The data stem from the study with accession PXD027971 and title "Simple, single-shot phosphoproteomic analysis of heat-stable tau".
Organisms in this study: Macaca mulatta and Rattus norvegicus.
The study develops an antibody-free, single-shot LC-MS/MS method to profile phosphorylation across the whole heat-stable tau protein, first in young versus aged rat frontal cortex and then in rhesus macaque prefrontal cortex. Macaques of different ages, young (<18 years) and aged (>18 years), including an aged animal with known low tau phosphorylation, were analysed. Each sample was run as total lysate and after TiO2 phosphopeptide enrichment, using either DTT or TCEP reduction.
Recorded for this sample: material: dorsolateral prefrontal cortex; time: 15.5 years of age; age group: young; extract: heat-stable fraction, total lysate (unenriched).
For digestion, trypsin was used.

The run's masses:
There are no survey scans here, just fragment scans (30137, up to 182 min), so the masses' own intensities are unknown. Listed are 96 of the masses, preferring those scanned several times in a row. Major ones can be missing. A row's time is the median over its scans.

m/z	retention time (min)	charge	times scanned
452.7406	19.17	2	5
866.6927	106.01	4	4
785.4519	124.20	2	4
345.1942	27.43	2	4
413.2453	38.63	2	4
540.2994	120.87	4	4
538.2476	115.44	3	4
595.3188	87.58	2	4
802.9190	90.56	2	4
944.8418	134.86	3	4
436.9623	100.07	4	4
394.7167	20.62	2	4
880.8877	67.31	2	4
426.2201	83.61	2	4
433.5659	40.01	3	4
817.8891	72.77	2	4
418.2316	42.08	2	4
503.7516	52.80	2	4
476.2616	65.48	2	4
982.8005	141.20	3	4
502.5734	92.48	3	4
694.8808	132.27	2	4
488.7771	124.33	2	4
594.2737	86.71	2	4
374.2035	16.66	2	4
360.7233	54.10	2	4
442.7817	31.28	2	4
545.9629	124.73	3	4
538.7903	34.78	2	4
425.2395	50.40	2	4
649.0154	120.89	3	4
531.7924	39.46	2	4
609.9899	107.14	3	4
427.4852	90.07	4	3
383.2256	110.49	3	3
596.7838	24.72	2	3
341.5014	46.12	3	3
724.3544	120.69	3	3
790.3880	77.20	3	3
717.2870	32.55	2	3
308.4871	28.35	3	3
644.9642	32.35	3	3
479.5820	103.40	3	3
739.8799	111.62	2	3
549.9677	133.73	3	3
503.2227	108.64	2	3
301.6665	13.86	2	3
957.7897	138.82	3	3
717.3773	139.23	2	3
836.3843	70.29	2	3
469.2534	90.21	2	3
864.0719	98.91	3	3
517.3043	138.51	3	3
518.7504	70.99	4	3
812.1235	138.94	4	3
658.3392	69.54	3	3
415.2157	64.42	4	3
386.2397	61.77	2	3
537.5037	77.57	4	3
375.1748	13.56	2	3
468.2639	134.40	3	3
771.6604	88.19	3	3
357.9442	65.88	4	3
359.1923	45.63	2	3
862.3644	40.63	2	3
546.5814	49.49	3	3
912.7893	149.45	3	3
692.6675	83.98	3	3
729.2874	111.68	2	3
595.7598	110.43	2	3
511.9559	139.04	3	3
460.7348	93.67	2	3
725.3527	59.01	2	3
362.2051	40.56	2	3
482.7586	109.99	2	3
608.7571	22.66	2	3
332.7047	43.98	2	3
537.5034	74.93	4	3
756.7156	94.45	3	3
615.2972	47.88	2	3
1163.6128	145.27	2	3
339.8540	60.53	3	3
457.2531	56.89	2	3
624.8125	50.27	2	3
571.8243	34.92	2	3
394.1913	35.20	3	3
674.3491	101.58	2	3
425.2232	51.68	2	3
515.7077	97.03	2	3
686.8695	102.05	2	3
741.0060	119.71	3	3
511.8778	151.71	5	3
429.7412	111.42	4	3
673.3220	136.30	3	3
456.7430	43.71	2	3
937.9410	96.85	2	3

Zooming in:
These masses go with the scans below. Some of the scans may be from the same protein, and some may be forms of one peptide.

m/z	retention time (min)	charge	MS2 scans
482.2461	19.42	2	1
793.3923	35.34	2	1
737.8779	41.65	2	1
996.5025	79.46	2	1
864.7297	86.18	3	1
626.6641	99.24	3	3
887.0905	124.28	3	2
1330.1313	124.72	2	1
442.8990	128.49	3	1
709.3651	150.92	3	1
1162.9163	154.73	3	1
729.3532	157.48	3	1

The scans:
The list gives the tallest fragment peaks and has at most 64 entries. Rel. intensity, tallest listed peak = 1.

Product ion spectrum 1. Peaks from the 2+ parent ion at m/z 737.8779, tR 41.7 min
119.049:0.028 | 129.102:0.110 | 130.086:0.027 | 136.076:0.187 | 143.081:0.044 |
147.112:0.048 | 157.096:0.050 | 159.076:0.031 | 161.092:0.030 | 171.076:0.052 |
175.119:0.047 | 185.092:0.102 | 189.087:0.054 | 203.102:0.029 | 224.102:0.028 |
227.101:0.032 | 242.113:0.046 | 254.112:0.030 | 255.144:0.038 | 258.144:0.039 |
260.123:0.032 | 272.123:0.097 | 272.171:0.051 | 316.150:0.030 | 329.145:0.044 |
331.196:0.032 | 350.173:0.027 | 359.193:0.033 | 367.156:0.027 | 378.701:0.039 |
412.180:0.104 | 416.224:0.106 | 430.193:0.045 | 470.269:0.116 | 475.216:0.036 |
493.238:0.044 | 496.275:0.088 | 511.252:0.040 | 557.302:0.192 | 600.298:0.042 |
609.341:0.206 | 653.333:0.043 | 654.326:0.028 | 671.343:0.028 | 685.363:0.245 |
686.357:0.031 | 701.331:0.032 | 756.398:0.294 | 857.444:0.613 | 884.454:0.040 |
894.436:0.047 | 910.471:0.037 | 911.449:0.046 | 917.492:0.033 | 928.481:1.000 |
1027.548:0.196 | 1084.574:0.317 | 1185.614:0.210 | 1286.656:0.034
Call: TSTTGVATAQSPTPR (confident, 99%)
From: LIM domain only protein 7 isoform 2 (LMO7, H9FUD1)
Peaks accounted for: 129.102 -> GV-CO internal; 157.096 -> GV internal; 159.076 -> TG internal; 161.092 -> a2; 171.076 -> b2-H2O; 175.119 -> y1; 185.092 -> SP internal; 189.087 -> b2; 203.102 -> TT internal; 242.113 -> TTG-H2O internal; 255.144 -> y2-NH3; 258.144 -> TGV internal; 260.123 -> TTG internal; 272.123 -> b3-H2O; 272.171 -> y2; 359.193 -> TTGV internal; 378.701 -> y7^2; 430.193 -> b5-H2O; 470.269 -> y4; 557.302 -> y5; 600.298 -> b7-H2O; 685.363 -> y6; 756.398 -> y7; 857.444 -> y8; 910.471 -> y9-H2O; 911.449 -> y9-NH3; 928.481 -> y9; 1027.548 -> y10; 1084.574 -> y11; 1185.614 -> y12; 1286.656 -> y13

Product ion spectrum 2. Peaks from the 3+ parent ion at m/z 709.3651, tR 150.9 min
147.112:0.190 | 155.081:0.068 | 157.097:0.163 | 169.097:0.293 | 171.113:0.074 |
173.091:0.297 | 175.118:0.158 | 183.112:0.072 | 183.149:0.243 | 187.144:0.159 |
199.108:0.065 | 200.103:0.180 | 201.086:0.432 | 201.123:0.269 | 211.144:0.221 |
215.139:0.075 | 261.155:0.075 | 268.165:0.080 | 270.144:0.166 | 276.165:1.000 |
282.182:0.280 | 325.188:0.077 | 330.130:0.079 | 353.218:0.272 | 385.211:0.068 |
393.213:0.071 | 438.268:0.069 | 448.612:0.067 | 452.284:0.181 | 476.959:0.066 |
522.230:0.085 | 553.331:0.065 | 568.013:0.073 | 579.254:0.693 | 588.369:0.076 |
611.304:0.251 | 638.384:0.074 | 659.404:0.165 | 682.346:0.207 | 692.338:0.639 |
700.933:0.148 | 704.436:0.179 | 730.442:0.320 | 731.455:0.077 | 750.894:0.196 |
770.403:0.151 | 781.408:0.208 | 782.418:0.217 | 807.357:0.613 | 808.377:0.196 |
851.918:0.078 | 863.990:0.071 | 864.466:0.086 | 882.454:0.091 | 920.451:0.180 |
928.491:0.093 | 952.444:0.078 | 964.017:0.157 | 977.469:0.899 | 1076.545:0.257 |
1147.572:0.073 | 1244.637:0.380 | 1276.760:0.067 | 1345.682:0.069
Call: AEEPLAAVTPAVGLDLGMDTR (confident, 99%)
From: Amphiphysin (AMPH, F7GZS4)
Peaks accounted for: 157.097 -> VG internal; 169.097 -> PA internal; 171.113 -> AV internal; 173.091 -> a2; 175.118 -> y1; 183.112 -> VT-H2O internal; 183.149 -> PL-CO internal; 199.108 -> TP internal; 201.086 -> b2; 201.123 -> VT internal; 211.144 -> PL internal; 268.165 -> PAV internal; 270.144 -> TPA internal; 276.165 -> y2; 282.182 -> PLA internal; 325.188 -> PAVG internal; 330.130 -> b3; 353.218 -> PLAA internal; 385.211 -> VGLD internal; 438.268 -> PAVGL internal; 452.284 -> PLAAV internal; 522.230 -> y4; 553.331 -> PLAAVT internal; 579.254 -> y5; 611.304 -> b6; 682.346 -> b7; 692.338 -> y6; 781.408 -> b8; 807.357 -> y7; 882.454 -> b9; 920.451 -> y8; 977.469 -> y9; 1076.545 -> y10; 1147.572 -> y11; 1244.637 -> y12; 1345.682 -> y13

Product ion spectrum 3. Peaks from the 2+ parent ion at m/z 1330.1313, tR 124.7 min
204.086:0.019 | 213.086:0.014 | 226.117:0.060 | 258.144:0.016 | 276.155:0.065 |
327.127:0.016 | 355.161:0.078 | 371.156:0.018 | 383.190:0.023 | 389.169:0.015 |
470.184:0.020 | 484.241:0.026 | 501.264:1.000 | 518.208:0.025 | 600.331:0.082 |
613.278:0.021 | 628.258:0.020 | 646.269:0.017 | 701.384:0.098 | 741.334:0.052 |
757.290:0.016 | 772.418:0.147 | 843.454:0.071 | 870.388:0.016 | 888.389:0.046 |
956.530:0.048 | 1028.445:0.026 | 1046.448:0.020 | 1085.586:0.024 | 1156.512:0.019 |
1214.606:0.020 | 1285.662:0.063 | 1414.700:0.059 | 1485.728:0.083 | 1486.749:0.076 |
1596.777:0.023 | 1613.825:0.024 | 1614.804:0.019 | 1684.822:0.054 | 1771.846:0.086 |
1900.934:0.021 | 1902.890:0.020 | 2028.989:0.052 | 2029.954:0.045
Call: IGTETEGAESAQAEAEELAATVPQEK (confident, 99%)
From: Amphiphysin (AMPH, F7GZS4)
Peaks accounted for: 226.117 -> PQ internal; 258.144 -> y2-H2O; 276.155 -> y2; 355.161 -> PQE internal; 383.190 -> b4-H2O; 484.241 -> b5-H2O; 501.264 -> y4; 600.331 -> y5; 613.278 -> b6-H2O; 701.384 -> y6; 741.334 -> b8-H2O; 772.418 -> y7; 843.454 -> y8; 870.388 -> b9-H2O; 888.389 -> b9; 956.530 -> y9; 1028.445 -> b11-H2O; 1046.448 -> b11; 1085.586 -> y10; 1156.512 -> b12-H2O; 1214.606 -> y11; 1285.662 -> y12; 1414.700 -> y13; 1485.728 -> y14; 1596.777 -> y15-NH3; 1613.825 -> y15; 1684.822 -> y16; 1771.846 -> y17; 1900.934 -> y18; 2028.989 -> y20

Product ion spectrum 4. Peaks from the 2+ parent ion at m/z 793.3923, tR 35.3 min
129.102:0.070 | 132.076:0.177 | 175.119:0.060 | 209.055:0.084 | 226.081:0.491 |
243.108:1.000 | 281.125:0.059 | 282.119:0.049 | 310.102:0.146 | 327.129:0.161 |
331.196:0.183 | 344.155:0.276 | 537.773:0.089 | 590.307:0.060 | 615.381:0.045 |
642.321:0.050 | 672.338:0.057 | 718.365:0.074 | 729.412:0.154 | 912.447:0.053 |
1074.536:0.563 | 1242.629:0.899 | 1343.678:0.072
Call: NQTPAPSTAQTSAPSK (fairly confident, 90%)
From: Disco interacting B (DIP2B, F7HDY8)
Peaks accounted for: 129.102 -> y1-H2O; 226.081 -> b2-NH3; 243.108 -> b2; 327.129 -> b3-NH3; 331.196 -> y3; 344.155 -> b3; 537.773 -> y11^2; 590.307 -> y6; 672.338 -> y14^2; 718.365 -> y7; 1074.536 -> y11; 1242.629 -> y13; 1343.678 -> y14

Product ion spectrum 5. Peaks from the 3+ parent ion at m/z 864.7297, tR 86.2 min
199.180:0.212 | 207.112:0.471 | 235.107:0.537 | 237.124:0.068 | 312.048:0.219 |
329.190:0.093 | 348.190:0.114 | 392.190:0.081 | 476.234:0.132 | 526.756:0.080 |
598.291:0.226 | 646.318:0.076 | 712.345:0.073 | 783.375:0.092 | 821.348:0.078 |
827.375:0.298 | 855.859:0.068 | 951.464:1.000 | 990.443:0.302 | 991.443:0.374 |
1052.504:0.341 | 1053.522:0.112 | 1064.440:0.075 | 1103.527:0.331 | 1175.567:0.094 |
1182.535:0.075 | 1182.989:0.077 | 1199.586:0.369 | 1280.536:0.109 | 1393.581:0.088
Call: TSSPRS[Phospho]PPSSSEIFTPAHEENVR (tentative, 45%) / TSS[Phospho]PRSPPSSSEIFTPAHEENVR (doubtful, 25%) / TS[Phospho]SPRSPPSSSEIFTPAHEENVR (doubtful, 10%)
From: Protein FAM195B (EGK_09100, G7NHA3), if the peptide is right
Fragments explained for the first candidate: 392.190 -> y6^2; 476.234 -> y8^2; 526.756 -> y9^2; 598.291 -> b6-H3PO4; 646.318 -> y5; 712.345 -> y12-H2O^2; 783.375 -> y6; 821.348 -> b15^2; 951.464 -> y8; 1052.504 -> y9; 1064.440 -> b10; 1182.535 -> b12-H3PO4; 1199.586 -> y10; 1280.536 -> b12; 1393.581 -> b13

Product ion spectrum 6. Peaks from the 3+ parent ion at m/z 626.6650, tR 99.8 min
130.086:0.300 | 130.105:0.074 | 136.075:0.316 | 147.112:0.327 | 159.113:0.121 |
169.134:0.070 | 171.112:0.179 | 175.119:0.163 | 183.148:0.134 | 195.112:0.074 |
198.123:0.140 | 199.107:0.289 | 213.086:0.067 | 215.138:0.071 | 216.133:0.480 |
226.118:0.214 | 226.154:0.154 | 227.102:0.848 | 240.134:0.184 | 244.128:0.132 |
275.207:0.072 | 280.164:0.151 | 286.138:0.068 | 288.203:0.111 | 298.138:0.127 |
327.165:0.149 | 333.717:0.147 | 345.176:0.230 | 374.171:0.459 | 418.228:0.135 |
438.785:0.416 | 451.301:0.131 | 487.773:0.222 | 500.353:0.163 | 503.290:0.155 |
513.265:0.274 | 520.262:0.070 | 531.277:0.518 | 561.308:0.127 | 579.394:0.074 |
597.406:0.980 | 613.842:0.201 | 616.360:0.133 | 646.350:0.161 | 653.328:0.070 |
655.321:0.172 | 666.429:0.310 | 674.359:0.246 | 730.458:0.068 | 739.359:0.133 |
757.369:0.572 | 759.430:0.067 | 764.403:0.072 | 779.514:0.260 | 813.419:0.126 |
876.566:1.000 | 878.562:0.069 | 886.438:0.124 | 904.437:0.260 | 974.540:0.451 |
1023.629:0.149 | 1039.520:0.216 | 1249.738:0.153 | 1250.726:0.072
Call: unidentified

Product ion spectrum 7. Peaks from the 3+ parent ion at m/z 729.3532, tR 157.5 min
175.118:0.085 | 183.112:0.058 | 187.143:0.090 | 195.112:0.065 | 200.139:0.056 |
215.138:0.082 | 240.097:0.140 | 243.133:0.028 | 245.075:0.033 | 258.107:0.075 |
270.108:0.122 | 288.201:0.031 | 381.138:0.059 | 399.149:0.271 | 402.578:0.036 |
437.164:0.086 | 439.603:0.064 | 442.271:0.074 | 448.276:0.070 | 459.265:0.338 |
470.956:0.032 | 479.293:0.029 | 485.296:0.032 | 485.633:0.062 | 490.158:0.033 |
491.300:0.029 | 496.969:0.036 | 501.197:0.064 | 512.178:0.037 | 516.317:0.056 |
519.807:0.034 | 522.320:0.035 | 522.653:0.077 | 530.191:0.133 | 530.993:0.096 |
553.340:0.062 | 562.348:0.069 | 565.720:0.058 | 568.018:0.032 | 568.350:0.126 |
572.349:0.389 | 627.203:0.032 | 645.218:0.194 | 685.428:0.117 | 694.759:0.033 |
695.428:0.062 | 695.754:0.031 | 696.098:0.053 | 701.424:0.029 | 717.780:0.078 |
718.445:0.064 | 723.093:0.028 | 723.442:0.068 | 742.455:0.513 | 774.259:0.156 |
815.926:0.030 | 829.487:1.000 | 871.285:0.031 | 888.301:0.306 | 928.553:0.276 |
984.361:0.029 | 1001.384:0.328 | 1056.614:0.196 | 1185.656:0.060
Call: not identified

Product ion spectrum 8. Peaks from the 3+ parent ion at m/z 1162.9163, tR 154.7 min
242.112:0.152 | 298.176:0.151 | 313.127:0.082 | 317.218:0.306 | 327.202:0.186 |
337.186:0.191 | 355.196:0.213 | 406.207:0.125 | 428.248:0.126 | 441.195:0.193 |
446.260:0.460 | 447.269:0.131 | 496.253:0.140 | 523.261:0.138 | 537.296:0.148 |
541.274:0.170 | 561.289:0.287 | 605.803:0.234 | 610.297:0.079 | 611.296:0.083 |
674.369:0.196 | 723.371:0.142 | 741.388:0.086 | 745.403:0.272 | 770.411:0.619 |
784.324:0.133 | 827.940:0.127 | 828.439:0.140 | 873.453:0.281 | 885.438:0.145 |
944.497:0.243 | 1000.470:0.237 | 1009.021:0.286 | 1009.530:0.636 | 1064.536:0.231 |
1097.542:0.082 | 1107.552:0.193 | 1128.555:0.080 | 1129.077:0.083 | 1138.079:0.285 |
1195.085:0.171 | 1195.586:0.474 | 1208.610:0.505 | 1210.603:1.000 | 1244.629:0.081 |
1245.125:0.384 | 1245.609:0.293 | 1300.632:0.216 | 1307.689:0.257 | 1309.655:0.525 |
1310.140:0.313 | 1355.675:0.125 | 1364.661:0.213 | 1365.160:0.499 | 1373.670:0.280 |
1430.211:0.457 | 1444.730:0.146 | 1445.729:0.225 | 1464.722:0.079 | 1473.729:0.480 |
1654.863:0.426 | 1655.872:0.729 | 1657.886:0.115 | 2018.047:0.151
Call: WSGPLSLQEVDEQPQ[Deamidated]HPLHVTYAGAALDELGK (leaning, 75%) / WSGPLSLQEVDEQ[Deamidated]PQHPLHVTYAGAALDELGK (doubtful, 15%)
From: Phosphatidylethanolamine-binding protein 1 (PEBP1, A0A1D5QFC1)
Fragments explained for the first candidate: 242.112 -> SGP internal; 298.176 -> PLS internal; 313.127 -> b3-H2O; 317.218 -> y3; 355.196 -> SGPL internal; 428.248 -> y4-H2O; 446.260 -> y4; 447.269 -> PLHV internal; 523.261 -> b5-H2O; 541.274 -> b5; 561.289 -> y5; 610.297 -> b6-H2O; 674.369 -> y6; 723.371 -> b7-H2O; 741.388 -> b7; 745.403 -> y7; 770.411 -> y15-H2O^2; 827.940 -> y16^2; 828.439 -> y16^2 iso1; 873.453 -> y9; 944.497 -> y10; 1009.530 -> y19^2; 1064.536 -> y20-H2O^2; 1097.542 -> b10; 1107.552 -> y11; 1129.077 -> y21-H2O^2; 1138.079 -> y21^2; 1195.586 -> y22^2; 1208.610 -> y12; 1245.125 -> y23^2; 1300.632 -> y24-H2O^2; 1307.689 -> y13; 1309.655 -> y24^2; 1364.661 -> y25-H2O^2; 1365.160 -> y25-NH3^2; 1373.670 -> y25^2; 1430.211 -> y26^2; 1444.730 -> y14; 1445.729 -> y14 iso1; 1464.722 -> y27-H2O^2; 1473.729 -> y27^2; 1654.863 -> y16; 1655.872 -> y16 iso1; 2018.047 -> y19

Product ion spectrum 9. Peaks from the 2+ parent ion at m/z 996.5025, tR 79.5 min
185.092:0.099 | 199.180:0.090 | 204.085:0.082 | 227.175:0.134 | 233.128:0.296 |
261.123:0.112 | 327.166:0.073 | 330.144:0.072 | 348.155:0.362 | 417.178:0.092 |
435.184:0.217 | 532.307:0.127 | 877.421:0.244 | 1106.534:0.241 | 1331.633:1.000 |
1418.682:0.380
Call: LLSPYSPQTQETDSAVQK (fairly confident, 90%)
From: Disco interacting B (DIP2B, F7HDY8)
Peaks accounted for: 185.092 -> SP internal; 199.180 -> a2; 227.175 -> b2; 233.128 -> PY-CO internal; 261.123 -> PY internal; 327.166 -> PQT internal; 330.144 -> SPY-H2O internal; 348.155 -> SPY internal; 435.184 -> SPYS internal; 532.307 -> y5; 877.421 -> y8; 1106.534 -> y10; 1331.633 -> y12; 1418.682 -> y13

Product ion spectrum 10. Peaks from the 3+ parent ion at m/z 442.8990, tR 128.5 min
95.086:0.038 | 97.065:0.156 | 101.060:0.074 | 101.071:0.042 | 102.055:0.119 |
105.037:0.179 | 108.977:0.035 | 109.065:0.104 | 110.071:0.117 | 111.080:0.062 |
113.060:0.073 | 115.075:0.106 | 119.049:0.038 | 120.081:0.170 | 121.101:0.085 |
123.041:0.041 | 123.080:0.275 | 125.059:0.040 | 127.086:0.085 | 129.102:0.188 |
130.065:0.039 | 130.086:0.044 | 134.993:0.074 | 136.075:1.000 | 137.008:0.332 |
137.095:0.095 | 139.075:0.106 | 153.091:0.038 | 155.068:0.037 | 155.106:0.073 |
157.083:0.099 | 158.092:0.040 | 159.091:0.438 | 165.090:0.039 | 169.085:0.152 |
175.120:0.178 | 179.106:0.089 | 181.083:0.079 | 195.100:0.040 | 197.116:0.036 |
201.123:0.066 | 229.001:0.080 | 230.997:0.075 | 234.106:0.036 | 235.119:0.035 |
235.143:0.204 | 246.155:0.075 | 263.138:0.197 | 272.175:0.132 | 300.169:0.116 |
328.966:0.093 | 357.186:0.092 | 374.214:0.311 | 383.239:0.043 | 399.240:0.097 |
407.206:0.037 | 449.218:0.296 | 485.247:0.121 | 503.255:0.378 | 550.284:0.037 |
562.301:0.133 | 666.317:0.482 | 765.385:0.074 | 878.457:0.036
Call: YVWLVYEQAR (confident, 99%)
From: Phosphatidylethanolamine-binding protein 1 (PEBP1, A0A1D5QFC1)
Peaks accounted for: 101.071 -> imm Q; 102.055 -> imm E; 136.075 -> imm Y; 158.092 -> y1-NH3; 159.091 -> imm W; 175.120 -> y1; 235.143 -> a2; 246.155 -> y2; 263.138 -> b2; 272.175 -> WL-CO internal; 300.169 -> WL internal; 357.186 -> y3-NH3; 374.214 -> y3; 399.240 -> VWL internal; 449.218 -> b3; 485.247 -> y4-H2O; 503.255 -> y4; 562.301 -> b4; 666.317 -> y5; 765.385 -> y6

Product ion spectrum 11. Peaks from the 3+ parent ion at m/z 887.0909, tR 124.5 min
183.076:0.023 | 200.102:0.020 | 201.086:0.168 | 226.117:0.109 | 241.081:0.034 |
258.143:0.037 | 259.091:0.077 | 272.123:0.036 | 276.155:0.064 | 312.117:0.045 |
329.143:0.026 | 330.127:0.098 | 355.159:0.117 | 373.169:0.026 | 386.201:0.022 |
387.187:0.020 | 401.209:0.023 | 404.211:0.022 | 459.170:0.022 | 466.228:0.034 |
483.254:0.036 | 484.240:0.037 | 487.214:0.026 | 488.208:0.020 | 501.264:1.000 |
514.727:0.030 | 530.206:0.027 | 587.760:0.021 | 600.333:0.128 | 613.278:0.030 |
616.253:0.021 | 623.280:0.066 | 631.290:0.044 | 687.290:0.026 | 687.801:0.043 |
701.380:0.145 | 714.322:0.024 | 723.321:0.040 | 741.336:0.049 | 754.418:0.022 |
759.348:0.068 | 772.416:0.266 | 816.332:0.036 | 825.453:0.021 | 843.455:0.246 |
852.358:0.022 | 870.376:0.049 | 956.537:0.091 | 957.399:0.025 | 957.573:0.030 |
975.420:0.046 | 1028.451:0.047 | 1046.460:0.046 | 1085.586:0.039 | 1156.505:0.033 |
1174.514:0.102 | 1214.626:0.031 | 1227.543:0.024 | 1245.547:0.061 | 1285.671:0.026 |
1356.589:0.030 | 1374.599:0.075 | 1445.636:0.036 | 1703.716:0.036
The same neutral mass as scan 3, in a different charge state and at about the same time. Recurring here: that scan's y5, y6, y7, y8, y9, y10, y11 and y12.
Call: IGTETEGAESAQAEAEELAATVPQEK (confident, 99%)
From: Amphiphysin (AMPH, F7GZS4)
Peaks accounted for: 183.076 -> AE-H2O internal; 200.102 -> AQ internal; 201.086 -> AE internal; 226.117 -> PQ internal; 241.081 -> EE-H2O internal; 258.143 -> y2-H2O; 259.091 -> EE internal; 272.123 -> AEA internal; 276.155 -> y2; 312.117 -> EAE-H2O internal; 329.143 -> QAE internal; 330.127 -> EAE internal; 355.159 -> PQE internal; 386.201 -> y3-H2O; 387.187 -> y3-NH3; 404.211 -> y3; 459.170 -> EAEE internal; 483.254 -> y4-H2O; 484.240 -> b5-H2O; 501.264 -> y4; 600.333 -> y5; 613.278 -> b6-H2O; 631.290 -> b6; 701.380 -> y6; 741.336 -> b8-H2O; 759.348 -> b8; 772.416 -> y7; 825.453 -> y8-H2O; 843.455 -> y8; 870.376 -> b9-H2O; 956.537 -> y9; 957.399 -> b10-H2O; 975.420 -> b10; 1028.451 -> b11-H2O; 1046.460 -> b11; 1085.586 -> y10; 1156.505 -> b12-H2O; 1174.514 -> b12; 1214.626 -> y11; 1227.543 -> b13-H2O; 1245.547 -> b13; 1285.671 -> y12; 1356.589 -> b14-H2O; 1374.599 -> b14; 1445.636 -> b15; 1703.716 -> b17

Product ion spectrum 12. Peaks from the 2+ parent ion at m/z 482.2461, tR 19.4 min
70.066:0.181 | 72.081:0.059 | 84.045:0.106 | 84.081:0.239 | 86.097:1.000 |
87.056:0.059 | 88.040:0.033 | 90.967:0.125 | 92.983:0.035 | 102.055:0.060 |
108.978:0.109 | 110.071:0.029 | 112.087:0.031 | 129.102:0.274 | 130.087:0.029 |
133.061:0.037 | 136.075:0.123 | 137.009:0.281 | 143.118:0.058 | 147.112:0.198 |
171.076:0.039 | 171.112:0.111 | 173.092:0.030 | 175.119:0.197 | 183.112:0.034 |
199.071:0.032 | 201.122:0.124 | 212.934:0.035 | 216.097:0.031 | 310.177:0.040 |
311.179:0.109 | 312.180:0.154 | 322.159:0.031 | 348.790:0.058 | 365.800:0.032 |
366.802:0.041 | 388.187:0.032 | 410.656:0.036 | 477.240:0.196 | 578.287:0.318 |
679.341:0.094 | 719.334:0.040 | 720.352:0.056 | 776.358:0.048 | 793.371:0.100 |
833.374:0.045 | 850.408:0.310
Call: IGNTTSSQR (confident, 99%)
From: LIM domain only protein 7 isoform 2 (LMO7, H9FUD1)
Peaks accounted for: 84.045 -> imm Q-NH3; 86.097 -> imm L/I; 87.056 -> imm N; 112.087 -> imm R-NH3; 143.118 -> a2; 171.112 -> b2; 175.119 -> y1; 216.097 -> NT internal; 388.187 -> y7-H2O^2; 477.240 -> y4; 578.287 -> y5; 679.341 -> y6; 776.358 -> y7-NH3; 793.371 -> y7; 833.374 -> y8-NH3; 850.408 -> y8

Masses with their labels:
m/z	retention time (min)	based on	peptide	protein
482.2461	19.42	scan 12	IGNTTSSQR	LMO7
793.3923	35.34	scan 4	NQTPAPSTAQTSAPSK	DIP2B
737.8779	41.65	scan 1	TSTTGVATAQSPTPR	LMO7
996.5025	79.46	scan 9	LLSPYSPQTQETDSAVQK	DIP2B
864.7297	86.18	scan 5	TSSPRS[Phospho]PPSSSEIFTPAHEENVR (only a guess)	Protein FAM195B (G7NHA3), if the peptide is right
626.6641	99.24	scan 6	unassigned	-
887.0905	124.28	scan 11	IGTETEGAESAQAEAEELAATVPQEK	AMPH
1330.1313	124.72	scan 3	IGTETEGAESAQAEAEELAATVPQEK	AMPH
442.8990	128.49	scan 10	YVWLVYEQAR	PEBP1
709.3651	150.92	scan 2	AEEPLAAVTPAVGLDLGMDTR	AMPH
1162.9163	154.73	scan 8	WSGPLSLQEVDEQPQ[Deamidated]HPLHVTYAGAALDELGK (site uncertain)	PEBP1
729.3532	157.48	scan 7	unassigned	-

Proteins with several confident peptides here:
- Scans 1 and 12: 2 peptides of LIM domain only protein 7 isoform 2 (LMO7, H9FUD1). These scans cover residues 1159-1167 and 1291-1305 of its 1385 residues.
- Scans 2, 3 and 11: 2 peptides of Amphiphysin (AMPH, F7GZS4). These scans cover residues 437-457 and 512-537 of its 694 residues.
- Scans 4 and 9: 2 peptides of Disco interacting B (DIP2B, F7HDY8). These scans cover residues 48-65 and 69-84 of its 1584 residues.
- Scans 8 and 10: 2 peptides of Phosphatidylethanolamine-binding protein 1 (PEBP1, A0A1D5QFC1). These scans cover residues 97-128 and 209-218 of its 276 residues.